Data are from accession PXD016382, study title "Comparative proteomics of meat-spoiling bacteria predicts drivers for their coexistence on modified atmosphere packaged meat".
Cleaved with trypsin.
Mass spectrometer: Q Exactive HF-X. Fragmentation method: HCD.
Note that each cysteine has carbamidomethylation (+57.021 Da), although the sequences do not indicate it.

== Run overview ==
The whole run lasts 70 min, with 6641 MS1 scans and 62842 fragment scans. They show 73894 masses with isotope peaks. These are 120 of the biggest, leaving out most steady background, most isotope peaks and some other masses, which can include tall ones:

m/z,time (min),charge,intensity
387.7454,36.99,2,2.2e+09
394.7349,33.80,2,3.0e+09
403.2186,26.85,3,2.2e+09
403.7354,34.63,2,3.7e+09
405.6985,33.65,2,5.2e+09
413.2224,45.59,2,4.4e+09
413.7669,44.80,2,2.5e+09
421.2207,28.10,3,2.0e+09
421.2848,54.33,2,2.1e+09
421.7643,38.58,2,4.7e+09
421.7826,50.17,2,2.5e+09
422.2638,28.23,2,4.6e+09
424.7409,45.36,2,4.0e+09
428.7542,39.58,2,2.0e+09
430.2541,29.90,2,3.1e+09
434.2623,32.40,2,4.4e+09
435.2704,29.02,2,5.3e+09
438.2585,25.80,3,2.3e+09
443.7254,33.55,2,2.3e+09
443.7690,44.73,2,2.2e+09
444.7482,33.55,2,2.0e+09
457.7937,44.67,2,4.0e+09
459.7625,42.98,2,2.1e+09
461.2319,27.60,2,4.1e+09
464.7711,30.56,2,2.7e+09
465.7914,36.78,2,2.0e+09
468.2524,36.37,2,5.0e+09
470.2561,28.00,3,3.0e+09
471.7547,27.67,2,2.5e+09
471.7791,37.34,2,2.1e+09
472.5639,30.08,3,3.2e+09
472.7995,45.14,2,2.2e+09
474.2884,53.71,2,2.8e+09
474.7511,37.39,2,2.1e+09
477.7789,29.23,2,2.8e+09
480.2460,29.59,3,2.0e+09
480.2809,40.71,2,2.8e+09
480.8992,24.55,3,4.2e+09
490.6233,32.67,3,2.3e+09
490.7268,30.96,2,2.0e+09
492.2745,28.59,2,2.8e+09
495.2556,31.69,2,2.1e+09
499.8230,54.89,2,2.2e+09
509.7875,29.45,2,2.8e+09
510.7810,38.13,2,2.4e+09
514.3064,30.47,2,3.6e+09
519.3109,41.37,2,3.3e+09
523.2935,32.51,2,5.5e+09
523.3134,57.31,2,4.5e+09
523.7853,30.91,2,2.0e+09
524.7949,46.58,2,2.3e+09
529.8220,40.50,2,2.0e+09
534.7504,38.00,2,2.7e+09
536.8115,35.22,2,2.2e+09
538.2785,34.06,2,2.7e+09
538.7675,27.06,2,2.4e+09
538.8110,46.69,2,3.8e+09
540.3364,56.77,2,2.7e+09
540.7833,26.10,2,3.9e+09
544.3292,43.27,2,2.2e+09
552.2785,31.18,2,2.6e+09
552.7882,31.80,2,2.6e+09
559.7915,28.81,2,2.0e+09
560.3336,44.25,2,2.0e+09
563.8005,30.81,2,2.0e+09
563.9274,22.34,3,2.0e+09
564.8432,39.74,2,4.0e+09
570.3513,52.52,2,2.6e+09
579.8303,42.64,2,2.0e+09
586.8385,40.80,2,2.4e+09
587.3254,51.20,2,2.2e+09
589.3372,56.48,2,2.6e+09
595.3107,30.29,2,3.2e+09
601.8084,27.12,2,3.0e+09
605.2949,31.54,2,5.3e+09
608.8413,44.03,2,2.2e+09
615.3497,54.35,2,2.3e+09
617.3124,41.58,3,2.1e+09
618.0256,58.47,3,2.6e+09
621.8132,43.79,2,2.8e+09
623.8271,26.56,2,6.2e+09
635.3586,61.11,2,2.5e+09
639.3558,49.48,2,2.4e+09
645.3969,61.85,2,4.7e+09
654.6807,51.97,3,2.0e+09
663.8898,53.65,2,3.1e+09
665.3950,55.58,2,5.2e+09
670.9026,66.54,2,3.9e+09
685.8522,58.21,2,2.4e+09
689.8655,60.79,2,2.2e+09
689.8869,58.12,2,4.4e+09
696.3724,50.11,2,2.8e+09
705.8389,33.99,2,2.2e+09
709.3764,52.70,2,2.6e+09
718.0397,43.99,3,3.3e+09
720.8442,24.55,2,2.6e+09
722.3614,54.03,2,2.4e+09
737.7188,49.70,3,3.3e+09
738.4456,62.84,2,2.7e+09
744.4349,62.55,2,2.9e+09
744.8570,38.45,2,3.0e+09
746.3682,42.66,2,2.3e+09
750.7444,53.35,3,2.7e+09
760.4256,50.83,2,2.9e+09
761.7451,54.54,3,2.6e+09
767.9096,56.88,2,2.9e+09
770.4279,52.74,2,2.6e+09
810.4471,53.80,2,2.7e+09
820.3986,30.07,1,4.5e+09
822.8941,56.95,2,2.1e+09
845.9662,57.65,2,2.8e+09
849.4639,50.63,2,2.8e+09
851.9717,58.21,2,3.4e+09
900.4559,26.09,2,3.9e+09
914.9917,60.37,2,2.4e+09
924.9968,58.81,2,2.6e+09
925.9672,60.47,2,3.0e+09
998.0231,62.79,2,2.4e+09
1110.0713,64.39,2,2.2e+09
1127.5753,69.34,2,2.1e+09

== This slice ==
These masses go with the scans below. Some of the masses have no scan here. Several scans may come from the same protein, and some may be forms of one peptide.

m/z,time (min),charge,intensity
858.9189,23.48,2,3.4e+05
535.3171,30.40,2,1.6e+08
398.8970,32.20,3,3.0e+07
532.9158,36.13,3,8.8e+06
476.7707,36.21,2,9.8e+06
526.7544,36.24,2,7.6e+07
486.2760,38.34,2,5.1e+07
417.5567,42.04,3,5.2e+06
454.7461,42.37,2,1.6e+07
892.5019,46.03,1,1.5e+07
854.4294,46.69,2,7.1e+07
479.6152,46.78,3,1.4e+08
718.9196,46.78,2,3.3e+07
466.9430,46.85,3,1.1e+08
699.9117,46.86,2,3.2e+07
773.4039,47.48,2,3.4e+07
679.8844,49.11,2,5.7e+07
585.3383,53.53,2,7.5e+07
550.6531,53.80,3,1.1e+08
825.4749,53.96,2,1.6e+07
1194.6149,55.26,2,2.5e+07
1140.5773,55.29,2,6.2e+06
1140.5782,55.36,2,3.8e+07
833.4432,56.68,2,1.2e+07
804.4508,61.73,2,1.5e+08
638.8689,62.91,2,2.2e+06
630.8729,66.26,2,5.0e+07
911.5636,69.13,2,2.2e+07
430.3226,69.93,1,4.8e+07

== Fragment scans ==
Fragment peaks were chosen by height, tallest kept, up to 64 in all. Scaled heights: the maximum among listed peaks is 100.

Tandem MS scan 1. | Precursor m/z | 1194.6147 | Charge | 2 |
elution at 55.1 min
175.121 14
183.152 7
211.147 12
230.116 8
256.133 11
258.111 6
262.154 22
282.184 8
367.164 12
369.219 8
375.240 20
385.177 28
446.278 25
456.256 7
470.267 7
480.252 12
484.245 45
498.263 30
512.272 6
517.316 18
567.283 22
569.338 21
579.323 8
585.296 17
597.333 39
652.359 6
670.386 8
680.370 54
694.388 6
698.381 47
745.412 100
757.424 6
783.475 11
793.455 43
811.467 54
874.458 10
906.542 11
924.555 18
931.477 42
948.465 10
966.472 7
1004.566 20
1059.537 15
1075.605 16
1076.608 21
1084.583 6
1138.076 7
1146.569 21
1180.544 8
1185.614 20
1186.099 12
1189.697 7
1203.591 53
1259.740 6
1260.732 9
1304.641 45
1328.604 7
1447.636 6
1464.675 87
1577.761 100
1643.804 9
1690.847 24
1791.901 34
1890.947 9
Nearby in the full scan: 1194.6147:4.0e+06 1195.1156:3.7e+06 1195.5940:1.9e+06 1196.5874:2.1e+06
Ion assignments:
m/z 175.121: y_1
m/z 183.152: a_2
m/z 211.147: b_2
m/z 256.133: PAS internal
m/z 262.154: y_2
m/z 282.184: b_3
m/z 369.219: b_4
m/z 375.240: y_3
m/z 385.177: PASE internal
m/z 446.278: y_4
m/z 470.267: a_5
m/z 480.252: b_5-H2O
m/z 484.245: PASEV internal
m/z 498.263: b_5
m/z 517.316: y_5
m/z 569.338: a_6
m/z 579.323: b_6-H2O
m/z 585.296: PASEVT internal
m/z 597.333: b_6
m/z 670.386: a_7
m/z 680.370: b_7-H2O
m/z 698.381: b_7
m/z 745.412: y_7
m/z 783.475: a_8
m/z 793.455: b_8-H2O
m/z 811.467: b_8
m/z 874.458: y_8
m/z 906.542: b_9-H2O
m/z 924.555: b_9
m/z 931.477: y_9
m/z 1059.537: y_10
m/z 1084.583: b_10
m/z 1138.076: y_22(2+)
m/z 1146.569: y_11
m/z 1186.099: parent-NH3(2+)
m/z 1203.591: y_12
m/z 1304.641: y_13
m/z 1447.636: y_14-NH3
m/z 1464.675: y_14
m/z 1577.761: y_15
m/z 1643.804: b_16
m/z 1690.847: y_16
m/z 1791.901: y_17
Candidate: LPASEVTILCTGSQGEPMAALSR
Confidence in the match: 99%
Other contenders: none found

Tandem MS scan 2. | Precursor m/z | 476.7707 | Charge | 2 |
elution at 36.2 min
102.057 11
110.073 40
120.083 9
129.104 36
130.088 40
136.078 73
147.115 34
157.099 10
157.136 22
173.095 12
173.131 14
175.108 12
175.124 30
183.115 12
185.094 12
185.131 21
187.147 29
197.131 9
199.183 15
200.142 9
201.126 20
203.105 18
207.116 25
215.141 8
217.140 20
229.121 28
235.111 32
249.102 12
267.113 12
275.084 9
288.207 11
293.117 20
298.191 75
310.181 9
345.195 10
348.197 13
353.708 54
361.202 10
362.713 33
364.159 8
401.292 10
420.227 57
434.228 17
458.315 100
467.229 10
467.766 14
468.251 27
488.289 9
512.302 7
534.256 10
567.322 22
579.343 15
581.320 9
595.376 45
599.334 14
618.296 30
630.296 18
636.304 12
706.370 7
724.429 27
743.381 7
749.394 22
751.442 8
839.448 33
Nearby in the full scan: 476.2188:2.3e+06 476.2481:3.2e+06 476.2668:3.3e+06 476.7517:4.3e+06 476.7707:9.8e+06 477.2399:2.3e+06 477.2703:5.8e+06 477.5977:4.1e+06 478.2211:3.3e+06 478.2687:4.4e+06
Ion assignments:
m/z 102.057: imm(E)
m/z 110.073: imm(H)
m/z 175.124: y_1
m/z 201.126: a_2
m/z 229.121: b_2
m/z 288.207: y_2
m/z 298.191: y_5(2+)
m/z 353.708: y_6-H2O(2+)
m/z 362.713: y_6(2+)
m/z 401.292: y_3
m/z 420.227: y_7(2+)
m/z 458.315: y_4
m/z 467.766: parent-H2O(2+)
m/z 595.376: y_5
m/z 839.448: y_7
Candidate: LDEHGLLR
Confidence in the match: 99%
Other contenders: none found

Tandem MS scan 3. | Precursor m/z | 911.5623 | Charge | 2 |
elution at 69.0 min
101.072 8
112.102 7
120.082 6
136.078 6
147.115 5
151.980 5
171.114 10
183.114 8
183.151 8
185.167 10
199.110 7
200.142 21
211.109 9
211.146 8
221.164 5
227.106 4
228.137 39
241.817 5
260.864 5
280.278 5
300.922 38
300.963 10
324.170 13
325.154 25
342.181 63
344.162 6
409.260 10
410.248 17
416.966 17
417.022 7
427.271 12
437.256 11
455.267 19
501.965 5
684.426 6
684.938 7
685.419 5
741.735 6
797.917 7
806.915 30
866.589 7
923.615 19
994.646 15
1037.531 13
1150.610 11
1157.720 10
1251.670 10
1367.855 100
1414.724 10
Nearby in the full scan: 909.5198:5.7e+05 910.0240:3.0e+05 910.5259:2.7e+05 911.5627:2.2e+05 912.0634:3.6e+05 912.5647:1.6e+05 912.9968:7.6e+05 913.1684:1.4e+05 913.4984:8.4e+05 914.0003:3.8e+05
Ion assignments:
m/z 101.072: a_1
m/z 136.078: imm(Y)
m/z 183.151: IP-CO internal
m/z 200.142: a_2
m/z 211.109: b_2-NH3
m/z 211.146: IP internal
m/z 228.137: b_2
m/z 324.170: b_3-H2O
m/z 325.154: b_3-NH3
m/z 342.181: b_3
m/z 427.271: a_4
m/z 437.256: b_4-H2O
m/z 455.267: b_4
m/z 684.426: y_13(2+)
m/z 866.589: y_8
m/z 923.615: y_9
m/z 994.646: y_10
m/z 1157.720: y_11
m/z 1367.855: y_13
Candidate: QVNIPIYAGPLALALIR
Confidence in the match: 90%
Other contenders: none found

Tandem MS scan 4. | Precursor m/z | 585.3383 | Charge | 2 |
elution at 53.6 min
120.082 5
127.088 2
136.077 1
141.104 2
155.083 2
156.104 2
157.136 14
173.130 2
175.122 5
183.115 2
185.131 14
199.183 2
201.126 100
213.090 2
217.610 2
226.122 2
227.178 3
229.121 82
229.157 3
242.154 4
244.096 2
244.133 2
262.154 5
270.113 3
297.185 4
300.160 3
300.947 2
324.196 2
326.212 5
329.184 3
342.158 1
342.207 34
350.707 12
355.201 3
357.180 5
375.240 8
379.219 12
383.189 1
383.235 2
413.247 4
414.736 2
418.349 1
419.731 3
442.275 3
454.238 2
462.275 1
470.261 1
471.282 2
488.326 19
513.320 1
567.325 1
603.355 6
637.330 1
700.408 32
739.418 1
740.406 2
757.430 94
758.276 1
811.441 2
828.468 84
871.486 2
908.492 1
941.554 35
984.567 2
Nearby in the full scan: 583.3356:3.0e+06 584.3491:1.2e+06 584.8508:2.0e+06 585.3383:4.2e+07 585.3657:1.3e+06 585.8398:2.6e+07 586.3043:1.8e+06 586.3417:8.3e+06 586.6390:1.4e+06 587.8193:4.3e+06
Ion assignments:
m/z 127.088: GP-CO internal
m/z 155.083: GP internal
m/z 157.136: LA-CO internal
m/z 175.122: y_1
m/z 185.131: LA internal
m/z 199.183: IL-CO internal
m/z 201.126: a_2
m/z 213.090: PD internal
m/z 226.122: AGP internal
m/z 227.178: IL internal
m/z 229.121: b_2
m/z 242.154: LAG internal
m/z 262.154: y_2
m/z 270.113: GPD internal
m/z 324.196: b_3-H2O
m/z 342.207: b_3
m/z 350.707: y_6(2+)
m/z 375.240: y_3
m/z 379.219: y_7(2+)
m/z 413.247: b_4
m/z 414.736: y_8(2+)
m/z 462.275: y_9-H2O(2+)
m/z 471.282: y_9(2+)
m/z 488.326: y_4
m/z 567.325: b_6
m/z 603.355: y_5
m/z 700.408: y_6
m/z 739.418: y_7-H2O
m/z 740.406: y_7-NH3
m/z 757.430: y_7
m/z 811.441: y_8-NH3
m/z 828.468: y_8
m/z 941.554: y_9
Candidate: DILAGPDILSR
Confidence in the match: 99%
Other contenders: none found

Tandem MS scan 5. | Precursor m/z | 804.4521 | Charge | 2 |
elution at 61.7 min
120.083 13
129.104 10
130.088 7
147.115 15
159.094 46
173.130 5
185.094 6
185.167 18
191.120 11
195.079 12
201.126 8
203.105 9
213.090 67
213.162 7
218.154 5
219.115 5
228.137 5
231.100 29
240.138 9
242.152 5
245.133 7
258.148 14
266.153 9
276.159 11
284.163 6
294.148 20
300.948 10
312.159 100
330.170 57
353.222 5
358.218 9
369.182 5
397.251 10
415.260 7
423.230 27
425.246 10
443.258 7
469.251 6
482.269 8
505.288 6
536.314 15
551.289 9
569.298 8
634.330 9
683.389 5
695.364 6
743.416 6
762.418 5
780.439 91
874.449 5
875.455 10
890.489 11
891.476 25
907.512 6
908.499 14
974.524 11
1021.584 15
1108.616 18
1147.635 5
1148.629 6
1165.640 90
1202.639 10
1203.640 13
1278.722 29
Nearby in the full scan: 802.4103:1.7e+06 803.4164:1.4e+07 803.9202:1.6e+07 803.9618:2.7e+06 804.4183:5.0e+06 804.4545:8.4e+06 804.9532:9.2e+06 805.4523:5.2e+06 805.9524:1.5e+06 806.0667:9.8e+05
Ion assignments:
m/z 120.083: imm(F)
m/z 129.104: y_1-H2O
m/z 130.088: y_1-NH3
m/z 147.115: y_1
m/z 173.130: TV-CO internal
m/z 185.167: VI-CO internal
m/z 201.126: TV internal
m/z 203.105: a_2
m/z 213.090: b_2-H2O
m/z 213.162: VI internal
m/z 231.100: b_2
m/z 242.152: LQ internal
m/z 245.133: PF internal
m/z 258.148: y_2-H2O
m/z 276.159: y_2
m/z 312.159: b_3-H2O
m/z 330.170: b_3
m/z 358.218: PFL internal
m/z 415.260: a_4
m/z 423.230: y_3
m/z 425.246: b_4-H2O
m/z 443.258: b_4
m/z 482.269: b_5-H2O
m/z 505.288: PFLF internal
m/z 536.314: y_4
m/z 569.298: b_6-H2O
m/z 634.330: PFLFE internal
m/z 683.389: y_5
m/z 780.439: y_6
m/z 890.489: y_7-H2O
m/z 891.476: y_7-NH3
m/z 908.499: y_7
m/z 1021.584: y_8
m/z 1108.616: y_9
m/z 1147.635: y_10-H2O
m/z 1148.629: y_10-H2O M+1
m/z 1165.640: y_10
m/z 1278.722: y_11
Candidate: ETVIGSLQPFLFEK
Confidence in the match: 99%
Other contenders: none found

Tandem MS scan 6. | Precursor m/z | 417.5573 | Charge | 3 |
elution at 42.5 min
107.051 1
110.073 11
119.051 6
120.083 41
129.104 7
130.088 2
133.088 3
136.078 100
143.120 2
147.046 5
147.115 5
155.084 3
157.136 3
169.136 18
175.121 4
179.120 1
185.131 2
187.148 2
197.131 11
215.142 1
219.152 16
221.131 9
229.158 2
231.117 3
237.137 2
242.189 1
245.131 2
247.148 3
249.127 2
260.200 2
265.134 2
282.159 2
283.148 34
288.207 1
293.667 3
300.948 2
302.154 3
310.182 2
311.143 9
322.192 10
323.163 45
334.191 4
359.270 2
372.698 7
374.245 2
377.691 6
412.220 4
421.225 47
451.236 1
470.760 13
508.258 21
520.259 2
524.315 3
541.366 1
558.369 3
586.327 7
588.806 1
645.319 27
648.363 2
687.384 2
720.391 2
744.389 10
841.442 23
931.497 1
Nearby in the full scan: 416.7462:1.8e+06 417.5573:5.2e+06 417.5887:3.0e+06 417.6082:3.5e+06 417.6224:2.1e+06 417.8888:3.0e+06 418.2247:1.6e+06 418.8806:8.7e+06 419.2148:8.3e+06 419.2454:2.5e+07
Ion assignments:
m/z 110.073: imm(H)
m/z 120.083: imm(F)
m/z 136.078: imm(Y)
m/z 169.136: VP-CO internal
m/z 175.121: y_1
m/z 197.131: VP internal
m/z 219.152: FV-CO internal
m/z 237.137: VH internal
m/z 247.148: FV internal
m/z 283.148: a_2
m/z 311.143: b_2
m/z 322.192: y_2
m/z 323.163: y_5(2+)
m/z 334.191: PVH internal
m/z 372.698: y_6(2+)
m/z 412.220: y_7-H2O(2+)
m/z 421.225: y_7(2+)
m/z 451.236: y_3
m/z 470.760: y_8(2+)
m/z 508.258: y_4
m/z 520.259: PVHGE internal
m/z 645.319: y_5
m/z 744.389: y_6
m/z 841.442: y_7
Candidate: YFVPVHGEFR
Confidence in the match: 90%
Other contenders: none found

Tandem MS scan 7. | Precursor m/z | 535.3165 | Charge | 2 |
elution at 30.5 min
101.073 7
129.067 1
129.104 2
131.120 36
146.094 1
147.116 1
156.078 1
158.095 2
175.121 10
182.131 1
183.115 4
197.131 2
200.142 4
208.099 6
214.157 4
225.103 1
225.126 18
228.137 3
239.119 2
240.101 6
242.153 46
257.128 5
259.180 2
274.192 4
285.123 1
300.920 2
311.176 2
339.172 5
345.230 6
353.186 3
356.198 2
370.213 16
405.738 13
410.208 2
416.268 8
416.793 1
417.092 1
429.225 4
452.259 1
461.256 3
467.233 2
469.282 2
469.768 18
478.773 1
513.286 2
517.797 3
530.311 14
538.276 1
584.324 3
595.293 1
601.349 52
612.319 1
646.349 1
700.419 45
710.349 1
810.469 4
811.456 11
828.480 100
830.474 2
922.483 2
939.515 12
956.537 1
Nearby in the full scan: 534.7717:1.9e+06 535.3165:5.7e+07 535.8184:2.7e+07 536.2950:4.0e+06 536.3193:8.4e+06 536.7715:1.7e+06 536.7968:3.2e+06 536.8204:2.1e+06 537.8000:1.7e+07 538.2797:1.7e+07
Ion assignments:
m/z 101.073: imm(Q)
m/z 158.095: y_1-NH3
m/z 175.121: y_1
m/z 200.142: QV-CO internal
m/z 214.157: a_2
m/z 225.126: b_2-NH3
m/z 228.137: QV internal
m/z 242.153: b_2
m/z 257.128: QQ internal
m/z 274.192: y_2
m/z 345.230: y_3
m/z 353.186: b_3-NH3
m/z 356.198: QQV internal
m/z 370.213: b_3
m/z 416.268: y_4
m/z 452.259: b_4-NH3
m/z 469.282: b_4
m/z 478.773: y_9(2+)
m/z 513.286: y_5-NH3
m/z 530.311: y_5
m/z 584.324: y_6-NH3
m/z 601.349: y_6
m/z 700.419: y_7
m/z 811.456: y_8-NH3
m/z 828.480: y_8
m/z 939.515: y_9-NH3
m/z 956.537: y_9
Candidate: LQQVANAAVR
Confidence in the match: 99%
Other contenders: none found

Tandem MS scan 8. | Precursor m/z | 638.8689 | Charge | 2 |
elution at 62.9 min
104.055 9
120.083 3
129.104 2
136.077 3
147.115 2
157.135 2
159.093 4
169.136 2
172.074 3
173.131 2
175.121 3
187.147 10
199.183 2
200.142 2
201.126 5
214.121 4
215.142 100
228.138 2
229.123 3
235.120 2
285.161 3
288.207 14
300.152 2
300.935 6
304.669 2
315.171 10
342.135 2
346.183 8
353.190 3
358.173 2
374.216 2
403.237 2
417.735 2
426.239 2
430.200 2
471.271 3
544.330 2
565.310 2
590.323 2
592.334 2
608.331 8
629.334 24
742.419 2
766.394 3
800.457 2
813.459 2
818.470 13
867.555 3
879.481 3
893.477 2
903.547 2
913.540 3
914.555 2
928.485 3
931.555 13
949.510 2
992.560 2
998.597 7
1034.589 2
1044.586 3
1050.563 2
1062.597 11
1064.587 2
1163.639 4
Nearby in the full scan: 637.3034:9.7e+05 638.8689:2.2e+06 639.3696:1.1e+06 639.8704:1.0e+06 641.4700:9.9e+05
Ion assignments:
m/z 104.055: imm(M)
m/z 215.142: y_2
m/z 235.120: b_2
m/z 304.669: b_5(2+)
m/z 346.183: y_3
m/z 374.216: M[Oxidation]IL internal
m/z 471.271: PM[Oxidation]IL internal
m/z 544.330: b_5-CH4SO
m/z 590.323: b_5-H2O
m/z 608.331: b_5
m/z 800.457: b_7-H2O
m/z 818.470: b_7
m/z 867.555: b_8-CH4SO
m/z 913.540: b_8-H2O
m/z 931.555: b_8
m/z 998.597: b_9-CH4SO
m/z 1044.586: b_9-H2O
m/z 1062.597: b_9
Candidate: HPM[Oxidation]ILPIIMPV
Confidence in the match: 98%
Other contenders: none found

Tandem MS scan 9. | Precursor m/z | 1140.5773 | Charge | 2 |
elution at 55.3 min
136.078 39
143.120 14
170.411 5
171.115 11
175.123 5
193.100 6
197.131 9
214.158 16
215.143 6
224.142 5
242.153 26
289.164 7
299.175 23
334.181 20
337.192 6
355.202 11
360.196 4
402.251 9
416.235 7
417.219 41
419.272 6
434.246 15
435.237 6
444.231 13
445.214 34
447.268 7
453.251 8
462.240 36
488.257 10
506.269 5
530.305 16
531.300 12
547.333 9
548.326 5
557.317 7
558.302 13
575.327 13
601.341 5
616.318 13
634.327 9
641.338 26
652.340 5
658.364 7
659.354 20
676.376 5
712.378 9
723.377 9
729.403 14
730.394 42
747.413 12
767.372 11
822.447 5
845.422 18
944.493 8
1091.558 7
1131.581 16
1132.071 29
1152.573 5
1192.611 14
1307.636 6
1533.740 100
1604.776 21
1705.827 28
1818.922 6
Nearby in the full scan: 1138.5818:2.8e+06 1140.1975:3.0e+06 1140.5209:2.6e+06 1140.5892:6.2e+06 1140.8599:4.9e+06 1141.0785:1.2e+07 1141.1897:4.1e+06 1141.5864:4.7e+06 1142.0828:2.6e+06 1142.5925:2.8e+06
Ion assignments:
m/z 136.078: imm(Y)
m/z 143.120: LG-CO internal
m/z 171.115: LG internal
m/z 175.123: y_1
m/z 197.131: IT-H2O internal
m/z 214.158: a_2
m/z 215.143: IT internal
m/z 224.142: b_2-H2O
m/z 242.153: b_2
m/z 289.164: y_2
m/z 299.175: b_3
m/z 334.181: LGY internal
m/z 402.251: y_3
m/z 434.246: a_4
m/z 444.231: b_4-H2O
m/z 445.214: b_4-NH3
m/z 447.268: LGYI internal
m/z 462.240: b_4
m/z 531.300: y_4
m/z 547.333: a_5
m/z 557.317: b_5-H2O
m/z 558.302: b_5-NH3
m/z 575.327: b_5
m/z 641.338: y_5-H2O
m/z 658.364: b_6-H2O
m/z 659.354: y_5
m/z 676.376: b_6
m/z 712.378: y_6-H2O
m/z 729.403: b_7-H2O
m/z 730.394: y_6
m/z 747.413: b_7
m/z 767.372: y_13(2+)
m/z 845.422: y_7
m/z 944.493: y_8
m/z 1091.558: y_9
m/z 1132.071: parent-NH3(2+)
m/z 1192.611: y_10
m/z 1307.636: y_11
m/z 1533.740: y_13
m/z 1604.776: y_14
m/z 1705.827: y_15
m/z 1818.922: y_16
Candidate: QLGYITAPEDTFVDAQELNR
Confidence in the match: 99%
Other contenders: none found

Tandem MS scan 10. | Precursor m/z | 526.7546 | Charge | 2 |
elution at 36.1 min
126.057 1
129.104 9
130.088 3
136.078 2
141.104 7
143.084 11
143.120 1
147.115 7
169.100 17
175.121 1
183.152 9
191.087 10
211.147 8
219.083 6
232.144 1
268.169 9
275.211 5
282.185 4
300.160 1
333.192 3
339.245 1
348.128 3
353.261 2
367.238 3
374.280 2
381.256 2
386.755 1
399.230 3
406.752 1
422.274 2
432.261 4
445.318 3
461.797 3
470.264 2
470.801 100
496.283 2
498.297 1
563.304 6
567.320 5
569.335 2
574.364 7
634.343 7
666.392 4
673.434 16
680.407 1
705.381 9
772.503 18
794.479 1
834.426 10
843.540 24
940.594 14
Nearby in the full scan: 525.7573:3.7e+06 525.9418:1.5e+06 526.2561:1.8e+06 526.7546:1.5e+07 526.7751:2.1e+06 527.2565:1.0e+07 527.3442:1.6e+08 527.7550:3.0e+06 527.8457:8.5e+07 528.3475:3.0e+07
Ion assignments:
m/z 175.121: y_1
m/z 191.087: a_2
m/z 219.083: b_2
m/z 232.144: y_2
m/z 333.192: y_3
m/z 348.128: b_3
m/z 432.261: y_4
m/z 563.304: y_5
m/z 634.343: y_6
m/z 705.381: y_7
m/z 834.426: y_8
Candidate: SMEAAMVTGR
Confidence in the match: 99%
Other contenders: none found
Apparently also in the isolation window: IPAVVEAVKK [z=2] - y_1 147.115, b_2 211.147, y_2 275.211, b_3 282.185, y_3 374.280, b_4 381.256, y_4 445.318, y_5 574.364, y_6 673.434, b_7 680.407, y_7 772.503, y_8 843.540, y_9 940.594

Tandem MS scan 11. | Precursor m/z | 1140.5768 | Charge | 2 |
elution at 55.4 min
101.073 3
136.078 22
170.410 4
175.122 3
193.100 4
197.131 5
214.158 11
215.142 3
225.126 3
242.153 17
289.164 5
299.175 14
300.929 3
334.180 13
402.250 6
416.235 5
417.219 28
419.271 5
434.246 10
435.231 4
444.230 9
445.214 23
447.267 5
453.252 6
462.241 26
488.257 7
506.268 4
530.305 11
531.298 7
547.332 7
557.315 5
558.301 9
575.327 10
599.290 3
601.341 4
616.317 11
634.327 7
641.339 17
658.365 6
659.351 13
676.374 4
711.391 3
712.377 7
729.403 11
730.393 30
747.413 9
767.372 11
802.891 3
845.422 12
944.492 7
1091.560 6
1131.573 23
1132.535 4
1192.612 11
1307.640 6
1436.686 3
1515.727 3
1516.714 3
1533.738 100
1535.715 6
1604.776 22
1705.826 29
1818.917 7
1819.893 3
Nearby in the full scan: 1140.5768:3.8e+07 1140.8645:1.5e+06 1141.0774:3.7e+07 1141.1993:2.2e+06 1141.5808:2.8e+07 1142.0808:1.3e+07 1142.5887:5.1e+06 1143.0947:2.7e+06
Same precursor as scan 9 and at about the same time. Recurring here: scan 9's y_9, y_10, y_11, y_13, y_13(2+), y_14, y_15 and y_16.
Ion assignments:
m/z 101.073: a_1
m/z 136.078: imm(Y)
m/z 175.122: y_1
m/z 197.131: IT-H2O internal
m/z 214.158: a_2
m/z 215.142: IT internal
m/z 225.126: b_2-NH3
m/z 242.153: b_2
m/z 289.164: y_2
m/z 299.175: b_3
m/z 334.180: LGY internal
m/z 402.250: y_3
m/z 434.246: a_4
m/z 435.231: GYIT internal
m/z 444.230: b_4-H2O
m/z 445.214: b_4-NH3
m/z 447.267: LGYI internal
m/z 462.241: b_4
m/z 531.298: y_4
m/z 547.332: a_5
m/z 557.315: b_5-H2O
m/z 558.301: b_5-NH3
m/z 575.327: b_5
m/z 641.339: y_5-H2O
m/z 658.365: b_6-H2O
m/z 659.351: y_5
m/z 676.374: b_6
m/z 712.377: y_6-H2O
m/z 729.403: b_7-H2O
m/z 730.393: y_6
m/z 747.413: b_7
m/z 767.372: y_13(2+)
m/z 802.891: y_14(2+)
m/z 845.422: y_7
m/z 944.492: y_8
m/z 1091.560: y_9
m/z 1131.573: parent-H2O(2+)
m/z 1192.612: y_10
m/z 1307.640: y_11
m/z 1436.686: y_12
m/z 1515.727: y_13-H2O
m/z 1516.714: y_13-NH3
m/z 1533.738: y_13
m/z 1604.776: y_14
m/z 1705.826: y_15
m/z 1818.917: y_16
Candidate: QLGYITAPEDTFVDAQELNR
Confidence in the match: 99%
Other contenders: none found

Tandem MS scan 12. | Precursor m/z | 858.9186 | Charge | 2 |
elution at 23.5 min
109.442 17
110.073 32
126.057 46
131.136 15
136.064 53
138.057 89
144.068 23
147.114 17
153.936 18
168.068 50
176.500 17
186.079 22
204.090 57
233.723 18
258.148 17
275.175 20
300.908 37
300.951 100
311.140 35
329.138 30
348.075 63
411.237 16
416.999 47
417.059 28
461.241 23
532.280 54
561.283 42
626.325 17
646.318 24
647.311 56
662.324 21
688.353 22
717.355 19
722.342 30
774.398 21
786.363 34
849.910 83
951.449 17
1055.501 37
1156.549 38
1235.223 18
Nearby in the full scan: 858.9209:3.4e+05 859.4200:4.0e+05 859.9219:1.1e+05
Ion assignments:
m/z 110.073: imm(H)
m/z 147.114: y_1
m/z 258.148: y_2-NH3
m/z 275.175: y_2
m/z 311.140: b_3
m/z 532.280: y_4
m/z 561.283: b_5
m/z 647.311: y_12(2+)
m/z 662.324: b_6
m/z 717.355: y_6
m/z 849.910: parent-H2O(2+)
m/z 951.449: y_9-NH3
m/z 1055.501: y_10
m/z 1156.549: y_11
Candidate: VN[Ammonia-loss]NIHTSGHGGQQEQK
Confidence in the match: 40%
Other contenders: VNN[Ammonia-loss]IHTSGHGGQQEQK (confidence 35%)

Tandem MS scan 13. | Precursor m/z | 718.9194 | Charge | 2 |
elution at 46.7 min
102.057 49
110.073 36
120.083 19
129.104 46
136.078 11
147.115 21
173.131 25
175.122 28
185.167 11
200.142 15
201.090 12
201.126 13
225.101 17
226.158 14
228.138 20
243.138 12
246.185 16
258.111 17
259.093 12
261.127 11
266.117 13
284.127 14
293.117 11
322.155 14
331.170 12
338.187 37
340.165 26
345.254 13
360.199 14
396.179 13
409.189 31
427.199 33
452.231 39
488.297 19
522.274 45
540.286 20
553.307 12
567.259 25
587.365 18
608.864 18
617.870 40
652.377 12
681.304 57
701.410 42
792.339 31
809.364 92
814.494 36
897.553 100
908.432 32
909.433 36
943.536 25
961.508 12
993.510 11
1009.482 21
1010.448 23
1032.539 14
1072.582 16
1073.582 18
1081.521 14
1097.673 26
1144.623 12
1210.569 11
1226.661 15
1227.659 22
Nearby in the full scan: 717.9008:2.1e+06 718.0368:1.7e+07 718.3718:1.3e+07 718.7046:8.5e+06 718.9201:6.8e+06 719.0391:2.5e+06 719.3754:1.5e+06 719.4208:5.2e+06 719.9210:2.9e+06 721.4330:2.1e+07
Ion assignments:
m/z 110.073: imm(H)
m/z 129.104: y_1-H2O
m/z 147.115: y_1
m/z 246.185: y_2
m/z 284.127: PDA internal
m/z 322.155: b_3-H2O
m/z 340.165: b_3
m/z 345.254: y_3
m/z 409.189: b_4-H2O
m/z 427.199: b_4
m/z 522.274: b_5-H2O
m/z 540.286: b_5
m/z 553.307: PDALGV internal
m/z 608.864: y_12-H2O(2+)
m/z 617.870: y_12(2+)
m/z 897.553: y_9
m/z 993.510: b_10
m/z 1097.673: y_11
Candidate: TTHSIPDALGVVVK
Confidence in the match: 99%
Other contenders: none found
Apparently also in the isolation window: KPYVVNIEEATVQNDNYR [z=3] - y_1 175.122, b_2 226.158, y_2 338.187, y_3 452.231, b_4 488.297, y_4 567.259, b_5 587.365, y_5 681.304, b_6 701.410, y_6 809.364, b_7 814.494, y_7 908.432, b_8 943.536, y_8 1009.482, b_9 1072.582

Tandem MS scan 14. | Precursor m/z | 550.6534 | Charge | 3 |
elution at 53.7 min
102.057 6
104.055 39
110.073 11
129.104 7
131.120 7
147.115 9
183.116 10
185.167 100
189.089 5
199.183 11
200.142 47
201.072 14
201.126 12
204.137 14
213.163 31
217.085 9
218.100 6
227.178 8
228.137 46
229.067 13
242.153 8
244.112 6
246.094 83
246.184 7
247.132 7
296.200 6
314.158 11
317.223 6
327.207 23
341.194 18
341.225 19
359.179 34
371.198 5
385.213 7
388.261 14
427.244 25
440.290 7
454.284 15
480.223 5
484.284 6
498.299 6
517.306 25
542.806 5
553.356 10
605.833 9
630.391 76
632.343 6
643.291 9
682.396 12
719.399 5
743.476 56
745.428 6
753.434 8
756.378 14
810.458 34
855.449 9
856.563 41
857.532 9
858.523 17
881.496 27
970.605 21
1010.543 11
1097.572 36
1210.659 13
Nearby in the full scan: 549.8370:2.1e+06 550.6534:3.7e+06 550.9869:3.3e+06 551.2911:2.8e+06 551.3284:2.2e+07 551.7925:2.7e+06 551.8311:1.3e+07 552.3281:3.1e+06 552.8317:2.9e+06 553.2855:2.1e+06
Ion assignments:
m/z 102.057: imm(E)
m/z 110.073: imm(H)
m/z 129.104: y_1-H2O
m/z 147.115: y_1
m/z 185.167: a_2
m/z 204.137: y_2
m/z 213.163: b_2
m/z 327.207: b_3
m/z 341.194: y_3
m/z 341.225: INL internal
m/z 440.290: b_4
m/z 454.284: y_4
m/z 553.356: y_5
m/z 605.833: y_12(2+)
m/z 682.396: y_6
m/z 719.399: y_14(2+)
m/z 753.434: y_7
m/z 810.458: y_8
m/z 881.496: y_9
m/z 1010.543: y_10
m/z 1097.572: y_11
m/z 1210.659: y_12
Candidate: VINLLSEAGAEVIHGK
Confidence in the match: 99%
Other contenders: none found
Apparently also in the isolation window: MNLLIEAAVK [z=2] - b_2 246.094, y_2 246.184, y_3 317.223, b_3 359.179, y_4 388.261, y_5 517.306, y_6 630.391, y_7 743.476, y_8 856.563, y_9 970.605

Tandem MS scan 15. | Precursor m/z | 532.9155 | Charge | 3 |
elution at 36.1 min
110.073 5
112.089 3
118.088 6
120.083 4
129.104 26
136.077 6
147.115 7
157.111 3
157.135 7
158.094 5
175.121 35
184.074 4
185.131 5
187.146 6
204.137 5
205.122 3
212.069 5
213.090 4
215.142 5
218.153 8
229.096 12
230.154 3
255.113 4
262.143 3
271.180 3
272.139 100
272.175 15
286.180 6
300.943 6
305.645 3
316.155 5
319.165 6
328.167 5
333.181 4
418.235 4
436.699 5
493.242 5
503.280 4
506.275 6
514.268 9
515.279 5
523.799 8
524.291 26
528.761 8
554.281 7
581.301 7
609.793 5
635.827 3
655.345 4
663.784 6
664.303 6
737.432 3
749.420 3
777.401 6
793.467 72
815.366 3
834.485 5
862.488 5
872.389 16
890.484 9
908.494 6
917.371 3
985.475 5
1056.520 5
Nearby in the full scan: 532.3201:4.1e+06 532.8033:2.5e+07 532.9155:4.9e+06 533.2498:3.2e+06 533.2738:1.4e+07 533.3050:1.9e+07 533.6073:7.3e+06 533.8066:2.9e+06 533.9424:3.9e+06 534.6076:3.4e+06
Ion assignments:
m/z 110.073: imm(H)
m/z 120.083: imm(F)
m/z 129.104: y_1-H2O
m/z 136.077: imm(Y)
m/z 147.115: y_1
m/z 204.137: y_2
m/z 319.165: y_3
m/z 418.235: y_4
m/z 581.301: y_5
m/z 917.371: b_9
Candidate: M[Oxidation]AGHFNAGDVYVDGK
Confidence in the match: 90%
Other contenders: none found

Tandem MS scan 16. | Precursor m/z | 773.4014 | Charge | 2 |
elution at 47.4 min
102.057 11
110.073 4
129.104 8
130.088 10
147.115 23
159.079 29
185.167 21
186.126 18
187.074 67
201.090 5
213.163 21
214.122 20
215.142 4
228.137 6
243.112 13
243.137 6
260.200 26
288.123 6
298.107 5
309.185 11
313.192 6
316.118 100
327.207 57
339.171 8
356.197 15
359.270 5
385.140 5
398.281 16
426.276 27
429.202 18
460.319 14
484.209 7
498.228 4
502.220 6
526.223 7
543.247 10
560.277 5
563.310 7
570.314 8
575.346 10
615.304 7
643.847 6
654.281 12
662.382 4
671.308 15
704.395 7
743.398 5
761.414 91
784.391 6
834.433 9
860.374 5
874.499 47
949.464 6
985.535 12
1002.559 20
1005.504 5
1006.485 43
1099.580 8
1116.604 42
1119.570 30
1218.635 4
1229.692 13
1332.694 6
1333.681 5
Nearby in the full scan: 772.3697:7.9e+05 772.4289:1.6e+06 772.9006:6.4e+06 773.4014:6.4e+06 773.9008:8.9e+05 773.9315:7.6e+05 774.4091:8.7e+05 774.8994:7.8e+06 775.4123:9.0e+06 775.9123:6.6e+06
Ion assignments:
m/z 102.057: imm(E)
m/z 129.104: y_1-H2O
m/z 130.088: y_1-NH3
m/z 147.115: y_1
m/z 159.079: a_2
m/z 185.167: VI-CO internal
m/z 187.074: b_2
m/z 201.090: AE internal
m/z 213.163: VI internal
m/z 215.142: EL-CO internal
m/z 228.137: LN internal
m/z 243.112: NQ internal
m/z 243.137: EL internal
m/z 260.200: y_2
m/z 288.123: a_3
m/z 298.107: b_3-H2O
m/z 316.118: b_3
m/z 356.197: LNQ internal
m/z 359.270: y_3
m/z 429.202: b_4
m/z 460.319: y_4
m/z 526.223: b_5-NH3
m/z 543.247: b_5
m/z 575.346: y_5
m/z 654.281: b_6-NH3
m/z 671.308: b_6
m/z 704.395: y_6
m/z 743.398: y_7-H2O
m/z 761.414: y_7
m/z 784.391: b_7
m/z 874.499: y_8
m/z 985.535: y_9-NH3
m/z 1002.559: y_9
m/z 1099.580: y_10-NH3
m/z 1116.604: y_10
m/z 1229.692: y_11
Candidate: DAELNQIGEDTVIK as its M+1 isotope
Confidence in the match: 99%
Other contenders: none found

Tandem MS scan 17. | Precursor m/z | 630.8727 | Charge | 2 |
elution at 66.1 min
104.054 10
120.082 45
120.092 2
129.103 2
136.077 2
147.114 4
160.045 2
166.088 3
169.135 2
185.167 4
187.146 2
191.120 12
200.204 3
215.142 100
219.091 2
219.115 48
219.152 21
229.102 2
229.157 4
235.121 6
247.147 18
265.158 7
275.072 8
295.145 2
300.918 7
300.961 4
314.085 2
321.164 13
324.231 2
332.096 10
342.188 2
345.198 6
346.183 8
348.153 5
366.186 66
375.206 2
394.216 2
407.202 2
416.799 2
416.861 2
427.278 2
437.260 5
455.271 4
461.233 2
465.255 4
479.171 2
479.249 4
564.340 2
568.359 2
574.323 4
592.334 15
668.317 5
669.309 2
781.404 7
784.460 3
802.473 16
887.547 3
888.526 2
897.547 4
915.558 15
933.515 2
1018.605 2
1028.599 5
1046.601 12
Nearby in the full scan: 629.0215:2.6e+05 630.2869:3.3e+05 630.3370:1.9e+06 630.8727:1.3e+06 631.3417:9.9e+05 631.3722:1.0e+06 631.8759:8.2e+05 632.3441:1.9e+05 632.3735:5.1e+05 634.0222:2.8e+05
Relative to scan 8, the neutral mass is about 15.99 Da lighter. Shared peaks include that scan's b_2, y_2 and y_3. Moved by the same mass: that scan's b_5 to 592.334, b_7 to 802.473, b_8 to 915.558, b_9 to 1046.601.
Ion assignments:
m/z 104.054: imm(M)
m/z 215.142: y_2
m/z 235.121: b_2
m/z 324.231: ILP internal
m/z 342.188: PMI internal
m/z 345.198: b_6(2+)
m/z 346.183: y_3
m/z 348.153: b_3-H2O
m/z 455.271: PMIL internal
m/z 461.233: b_4-H2O
m/z 479.249: b_4
m/z 564.340: a_5
m/z 574.323: b_5-H2O
m/z 592.334: b_5
m/z 784.460: b_7-H2O
m/z 802.473: b_7
m/z 897.547: b_8-H2O
m/z 915.558: b_8
m/z 1018.605: a_9
m/z 1046.601: b_9
Candidate: HPMILPIIMPV
Confidence in the match: 99%
Other contenders: none found

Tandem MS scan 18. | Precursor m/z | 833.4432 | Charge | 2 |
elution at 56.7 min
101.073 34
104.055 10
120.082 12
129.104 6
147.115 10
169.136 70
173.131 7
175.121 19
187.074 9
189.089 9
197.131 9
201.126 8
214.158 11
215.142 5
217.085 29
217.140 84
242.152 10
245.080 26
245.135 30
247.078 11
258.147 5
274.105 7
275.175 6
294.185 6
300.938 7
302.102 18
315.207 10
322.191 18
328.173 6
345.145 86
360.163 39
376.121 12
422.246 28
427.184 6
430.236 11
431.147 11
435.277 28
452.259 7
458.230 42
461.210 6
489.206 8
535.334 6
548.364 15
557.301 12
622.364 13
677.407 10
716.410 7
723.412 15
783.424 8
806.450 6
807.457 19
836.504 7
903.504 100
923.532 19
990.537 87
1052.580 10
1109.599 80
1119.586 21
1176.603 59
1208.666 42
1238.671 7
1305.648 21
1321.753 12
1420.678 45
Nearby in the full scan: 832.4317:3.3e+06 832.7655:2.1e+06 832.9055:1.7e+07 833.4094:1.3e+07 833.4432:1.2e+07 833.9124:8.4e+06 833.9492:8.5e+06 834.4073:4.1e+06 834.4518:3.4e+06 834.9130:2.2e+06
Ion assignments:
m/z 101.073: imm(Q)
m/z 120.082: imm(F)
m/z 129.104: y_1-H2O
m/z 147.115: y_1
m/z 189.089: a_2
m/z 217.085: b_2
m/z 258.147: y_2-NH3
m/z 274.105: GES internal
m/z 275.175: y_2
m/z 345.145: b_3
m/z 422.246: y_3
m/z 430.236: a_4
m/z 458.230: b_4
m/z 535.334: y_4
m/z 557.301: b_5
m/z 622.364: y_5
m/z 716.410: y_13-H2O(2+)
m/z 723.412: y_6
m/z 836.504: y_7
m/z 923.532: y_8
m/z 1052.580: y_9
m/z 1109.599: y_10
m/z 1208.666: y_11
m/z 1321.753: y_12
Candidate: SEQIVGESITSIFQK
Confidence in the match: 90%
Other contenders: none found
Apparently also in the isolation window: LMDEGESPEEILFR [z=2] - y_1 175.121, b_2 245.135, y_2 322.191, b_3 360.163, y_3 435.277, b_4 489.206, y_4 548.364, y_5 677.407, y_6 806.450, y_7 903.504, y_8 990.537, y_9 1119.586, y_10 1176.603, y_11 1305.648, y_12 1420.678

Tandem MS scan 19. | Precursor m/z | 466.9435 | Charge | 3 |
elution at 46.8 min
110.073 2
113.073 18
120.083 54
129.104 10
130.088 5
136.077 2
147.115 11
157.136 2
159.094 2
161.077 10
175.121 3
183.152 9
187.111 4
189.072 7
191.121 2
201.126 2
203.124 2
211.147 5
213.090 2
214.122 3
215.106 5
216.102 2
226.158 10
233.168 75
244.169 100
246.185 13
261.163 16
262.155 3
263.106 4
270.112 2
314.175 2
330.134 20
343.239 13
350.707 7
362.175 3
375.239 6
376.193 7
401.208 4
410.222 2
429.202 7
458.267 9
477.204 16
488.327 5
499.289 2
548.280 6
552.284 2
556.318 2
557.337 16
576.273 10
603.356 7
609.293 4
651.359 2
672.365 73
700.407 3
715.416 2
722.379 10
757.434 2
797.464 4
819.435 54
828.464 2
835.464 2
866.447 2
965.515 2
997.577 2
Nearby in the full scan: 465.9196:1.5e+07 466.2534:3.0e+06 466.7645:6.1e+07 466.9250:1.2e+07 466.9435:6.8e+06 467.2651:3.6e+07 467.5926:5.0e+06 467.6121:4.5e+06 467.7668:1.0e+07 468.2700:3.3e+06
Compared with scan 4, this peptide measures about 229.15 Da heavier. Shared peaks include that scan's y_2, y_3, y_4, y_5, y_6, y_6(2+), y_7 and y_8. Moved by the same mass: that scan's b_2 to 458.267 (b_4 here).
Ion assignments:
m/z 175.121: y_1
m/z 262.155: y_2
m/z 350.707: y_6(2+)
m/z 375.239: y_3
m/z 458.267: b_4
m/z 488.327: y_4
m/z 603.356: y_5
m/z 700.407: y_6
m/z 757.434: y_7
m/z 828.464: y_8
Candidate: TKDILAGPDILSR
Confidence in the match: 90%
Other contenders: none found

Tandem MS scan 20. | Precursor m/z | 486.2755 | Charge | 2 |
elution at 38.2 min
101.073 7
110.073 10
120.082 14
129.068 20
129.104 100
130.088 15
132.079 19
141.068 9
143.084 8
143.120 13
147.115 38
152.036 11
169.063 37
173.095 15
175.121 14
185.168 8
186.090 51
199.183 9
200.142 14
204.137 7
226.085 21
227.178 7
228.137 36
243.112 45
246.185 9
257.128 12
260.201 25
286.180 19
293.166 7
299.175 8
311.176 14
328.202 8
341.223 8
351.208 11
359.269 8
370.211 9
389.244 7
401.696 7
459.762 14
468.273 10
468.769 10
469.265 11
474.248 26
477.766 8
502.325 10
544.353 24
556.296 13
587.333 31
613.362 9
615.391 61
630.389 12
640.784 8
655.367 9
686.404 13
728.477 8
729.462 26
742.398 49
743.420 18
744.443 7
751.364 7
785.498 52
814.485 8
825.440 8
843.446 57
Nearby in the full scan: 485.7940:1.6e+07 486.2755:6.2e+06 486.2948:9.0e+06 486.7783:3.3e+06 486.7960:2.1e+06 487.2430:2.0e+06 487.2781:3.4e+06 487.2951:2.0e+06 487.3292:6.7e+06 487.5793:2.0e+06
Ion assignments:
m/z 120.082: imm(F)
m/z 175.121: y_1
m/z 299.175: b_3-H2O
m/z 469.265: y_3
m/z 477.766: parent-NH3(2+)
m/z 556.296: y_4
m/z 655.367: y_5
m/z 742.398: y_6
m/z 825.440: y_7-H2O
m/z 843.446: y_7
Candidate: KTSVSFFR
Confidence in the match: 90%
Other contenders: none found
Apparently also in the isolation window: GQGIAGQLVK [z=2] - y_1 147.115, b_2 186.090, b_3 243.112, y_2 246.185, y_3 359.269, y_5 544.353, y_6 615.391, y_7 728.477, y_8 785.498

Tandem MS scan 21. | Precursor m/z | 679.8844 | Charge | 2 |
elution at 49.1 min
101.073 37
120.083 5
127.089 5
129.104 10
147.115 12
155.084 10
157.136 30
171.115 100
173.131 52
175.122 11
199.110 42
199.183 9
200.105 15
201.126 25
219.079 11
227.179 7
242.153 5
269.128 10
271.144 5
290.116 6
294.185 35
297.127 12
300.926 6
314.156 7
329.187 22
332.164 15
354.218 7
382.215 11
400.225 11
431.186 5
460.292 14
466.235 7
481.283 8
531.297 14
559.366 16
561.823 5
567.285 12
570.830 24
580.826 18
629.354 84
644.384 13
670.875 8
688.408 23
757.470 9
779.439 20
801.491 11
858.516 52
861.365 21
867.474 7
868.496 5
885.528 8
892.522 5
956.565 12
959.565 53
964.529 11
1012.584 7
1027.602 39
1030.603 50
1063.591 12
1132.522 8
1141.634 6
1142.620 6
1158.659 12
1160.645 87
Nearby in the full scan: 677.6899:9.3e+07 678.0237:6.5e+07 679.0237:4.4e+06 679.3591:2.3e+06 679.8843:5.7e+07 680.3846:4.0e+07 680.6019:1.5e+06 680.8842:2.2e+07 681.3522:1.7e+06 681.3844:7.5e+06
Ion assignments:
m/z 120.083: imm(F)
m/z 129.104: y_1-H2O
m/z 147.115: y_1
m/z 171.115: a_2
m/z 199.110: b_2
m/z 269.128: PGN internal
m/z 294.185: y_2
m/z 382.215: PGNI internal
m/z 466.235: y_4
m/z 481.283: PGNIV internal
m/z 567.285: y_5
m/z 580.826: y_11(2+)
m/z 629.354: y_12(2+)
m/z 670.875: parent-H2O(2+)
m/z 779.439: y_7
m/z 892.522: y_8
m/z 1063.591: y_10
m/z 1160.645: y_11
Candidate: TPPGNIVLTGDFK
Confidence in the match: 90%
Other contenders: none found
Apparently also in the isolation window: SLQATGLEVTAIR [z=2] - y_1 175.122, b_2 201.126, b_3 329.187, b_4 400.225, y_4 460.292, y_5 559.366, y_6 688.408, y_7 801.491, y_8 858.516, y_9 959.565, y_10 1030.603, y_11 1158.659

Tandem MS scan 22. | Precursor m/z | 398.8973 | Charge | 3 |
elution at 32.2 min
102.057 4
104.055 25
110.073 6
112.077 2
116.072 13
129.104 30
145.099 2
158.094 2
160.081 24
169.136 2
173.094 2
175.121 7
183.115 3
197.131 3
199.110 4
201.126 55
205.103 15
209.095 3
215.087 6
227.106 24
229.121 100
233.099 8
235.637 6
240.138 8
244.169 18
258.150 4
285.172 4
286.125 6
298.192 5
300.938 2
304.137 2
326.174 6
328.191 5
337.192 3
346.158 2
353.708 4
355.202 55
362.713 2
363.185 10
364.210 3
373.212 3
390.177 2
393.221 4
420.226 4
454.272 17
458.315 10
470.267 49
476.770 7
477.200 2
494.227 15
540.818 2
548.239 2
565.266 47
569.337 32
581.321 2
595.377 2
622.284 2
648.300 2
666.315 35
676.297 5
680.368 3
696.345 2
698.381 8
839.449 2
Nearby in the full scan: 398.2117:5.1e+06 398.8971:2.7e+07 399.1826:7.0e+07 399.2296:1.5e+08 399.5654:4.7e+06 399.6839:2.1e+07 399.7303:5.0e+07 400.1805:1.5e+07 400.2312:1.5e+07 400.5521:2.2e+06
Relative to scan 2, this peptide measures about 242.14 Da heavier. Recurring here: that scan's y_1, y_4, y_5, y_5(2+), y_6(2+), y_7 and y_7(2+).
Ion assignments:
m/z 102.057: imm(E)
m/z 110.073: imm(H)
m/z 158.094: y_1-NH3
m/z 175.121: y_1
m/z 298.192: y_5(2+)
m/z 353.708: y_6-H2O(2+)
m/z 362.713: y_6(2+)
m/z 393.221: parent-NH3(3+)
m/z 420.226: y_7(2+)
m/z 458.315: y_4
m/z 476.770: y_8(2+)
m/z 540.818: y_9(2+)
m/z 595.377: y_5
m/z 839.449: y_7
Candidate: NKLDEHGLLR
Confidence in the match: 90%
Other contenders: none found

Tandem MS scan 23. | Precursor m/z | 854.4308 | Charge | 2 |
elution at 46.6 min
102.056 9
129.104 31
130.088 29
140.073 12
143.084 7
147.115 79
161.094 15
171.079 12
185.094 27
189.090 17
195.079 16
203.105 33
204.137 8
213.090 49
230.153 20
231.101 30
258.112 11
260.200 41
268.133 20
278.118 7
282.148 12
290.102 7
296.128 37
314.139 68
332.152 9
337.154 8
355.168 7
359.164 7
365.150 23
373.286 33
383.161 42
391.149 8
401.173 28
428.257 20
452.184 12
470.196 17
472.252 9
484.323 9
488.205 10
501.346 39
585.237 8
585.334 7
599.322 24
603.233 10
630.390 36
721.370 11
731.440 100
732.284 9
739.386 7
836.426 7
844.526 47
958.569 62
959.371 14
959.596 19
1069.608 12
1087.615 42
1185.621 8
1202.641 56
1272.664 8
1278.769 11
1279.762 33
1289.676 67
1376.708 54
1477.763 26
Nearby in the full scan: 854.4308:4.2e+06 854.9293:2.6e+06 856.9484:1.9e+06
Ion assignments:
m/z 102.056: a_1
m/z 129.104: y_1-H2O
m/z 130.088: y_1-NH3
m/z 147.115: y_1
m/z 161.094: TS-CO internal
m/z 171.079: TS-H2O internal
m/z 189.090: TS internal
m/z 203.105: a_2
m/z 213.090: b_2-H2O
m/z 231.101: b_2
m/z 258.112: EQ internal
m/z 260.200: y_2
m/z 290.102: SSD internal
m/z 314.139: b_3-H2O
m/z 332.152: b_3
m/z 359.164: TEQ internal
m/z 373.286: y_3
m/z 391.149: TSSD internal
m/z 401.173: b_4-H2O
m/z 484.323: y_4-NH3
m/z 488.205: b_5-H2O
m/z 501.346: y_4
m/z 603.233: b_6-H2O
m/z 630.390: y_5
m/z 731.440: y_6
m/z 732.284: b_7-H2O
m/z 739.386: y_13(2+)
m/z 844.526: y_7
m/z 958.569: y_8
m/z 1069.608: y_9-H2O
m/z 1087.615: y_9
m/z 1185.621: y_10-NH3
m/z 1202.641: y_10
m/z 1289.676: y_11
m/z 1376.708: y_12
m/z 1477.763: y_13
Candidate: ETTSSDENLTEQLIK
Confidence in the match: 99%
Other contenders: none found

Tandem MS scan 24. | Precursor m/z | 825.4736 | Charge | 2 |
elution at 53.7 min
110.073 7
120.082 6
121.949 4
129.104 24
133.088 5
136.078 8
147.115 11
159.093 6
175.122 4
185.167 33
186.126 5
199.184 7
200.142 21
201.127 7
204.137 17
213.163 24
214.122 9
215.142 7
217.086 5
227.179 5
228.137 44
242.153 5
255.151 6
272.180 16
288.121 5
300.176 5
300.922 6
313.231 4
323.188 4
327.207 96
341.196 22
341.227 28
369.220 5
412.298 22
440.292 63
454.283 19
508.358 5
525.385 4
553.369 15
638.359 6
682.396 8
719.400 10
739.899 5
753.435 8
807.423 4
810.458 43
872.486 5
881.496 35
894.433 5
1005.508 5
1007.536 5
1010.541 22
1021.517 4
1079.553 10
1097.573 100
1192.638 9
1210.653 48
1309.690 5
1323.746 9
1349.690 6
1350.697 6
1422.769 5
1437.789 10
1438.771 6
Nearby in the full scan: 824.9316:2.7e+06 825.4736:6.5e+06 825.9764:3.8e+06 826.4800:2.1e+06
Same neutral mass as scan 14, in a different charge state and at about the same time. Recurring here: scan 14's y_6, y_7, y_8, y_9, y_10, y_11, y_12 and y_14(2+).
Ion assignments:
m/z 110.073: imm(H)
m/z 129.104: y_1-H2O
m/z 147.115: y_1
m/z 185.167: a_2
m/z 186.126: y_2-H2O
m/z 199.184: LL-CO internal
m/z 200.142: IN-CO internal
m/z 201.127: LS internal
m/z 204.137: y_2
m/z 213.163: b_2
m/z 217.086: SE internal
m/z 227.179: LL internal
m/z 228.137: IN internal
m/z 288.121: SEA internal
m/z 323.188: y_3-H2O
m/z 327.207: b_3
m/z 341.196: y_3
m/z 412.298: a_4
m/z 440.292: b_4
m/z 454.283: y_4
m/z 682.396: y_6
m/z 719.400: y_14(2+)
m/z 753.435: y_7
m/z 810.458: y_8
m/z 881.496: y_9
m/z 1010.541: y_10
m/z 1079.553: y_11-H2O
m/z 1097.573: y_11
m/z 1192.638: y_12-H2O
m/z 1210.653: y_12
m/z 1323.746: y_13
m/z 1437.789: y_14
Candidate: VINLLSEAGAEVIHGK
Confidence in the match: 99%
Other contenders: none found

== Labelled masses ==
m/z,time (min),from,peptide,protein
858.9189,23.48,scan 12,VN[Ammonia-loss]NIHTSGHGGQQEQK (only a guess),"rnj, if the peptide is right"
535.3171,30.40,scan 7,LQQVANAAVR,rnj
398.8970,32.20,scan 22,NKLDEHGLLR,rnj
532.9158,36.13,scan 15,M[Oxidation]AGHFNAGDVYVDGK,rnj
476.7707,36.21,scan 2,LDEHGLLR,rnj
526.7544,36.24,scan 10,SMEAAMVTGR,rnj
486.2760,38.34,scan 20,KTSVSFFR,rnj
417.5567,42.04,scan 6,YFVPVHGEFR,rnj
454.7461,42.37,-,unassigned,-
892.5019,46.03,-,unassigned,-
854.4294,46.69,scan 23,ETTSSDENLTEQLIK,rnj
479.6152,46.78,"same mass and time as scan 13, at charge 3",TTHSIPDALGVVVK,rnj
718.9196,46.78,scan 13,TTHSIPDALGVVVK,rnj
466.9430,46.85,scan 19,TKDILAGPDILSR,rnj
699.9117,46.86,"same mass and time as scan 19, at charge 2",TKDILAGPDILSR,rnj
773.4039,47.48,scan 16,DAELNQIGEDTVIK as its M+1 isotope,rnj
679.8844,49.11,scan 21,TPPGNIVLTGDFK,rnj
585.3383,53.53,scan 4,DILAGPDILSR,rnj
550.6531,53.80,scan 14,VINLLSEAGAEVIHGK,rnj
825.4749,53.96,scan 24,VINLLSEAGAEVIHGK,rnj
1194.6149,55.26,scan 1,LPASEVTILCTGSQGEPMAALSR,rnj
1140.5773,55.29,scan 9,QLGYITAPEDTFVDAQELNR,rnj
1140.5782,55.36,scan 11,QLGYITAPEDTFVDAQELNR,rnj
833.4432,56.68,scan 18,SEQIVGESITSIFQK,rnj
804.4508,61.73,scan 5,ETVIGSLQPFLFEK,rnj
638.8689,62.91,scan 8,HPM[Oxidation]ILPIIMPV,rnj
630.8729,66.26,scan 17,HPMILPIIMPV,rnj
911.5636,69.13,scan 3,QVNIPIYAGPLALALIR,rnj
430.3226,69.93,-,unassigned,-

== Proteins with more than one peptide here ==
- Scans 1, 2, 3, 4, 5, 6, 7, 8, 9, 10, 11, 13, 14, 15, 16, 17, 18, 19, 20, 21, 22, 23 and 24: 20 peptides of Ribonuclease J (rnj, A0AAW9K8Y8). These scans cover residues 90-130, 133-167, 208-222, 239-248, 259-311, 345-360, 386-395, 432-446, 478-490, 515-543 and 547-557 of its 557 residues. Scan 12 may belong here too.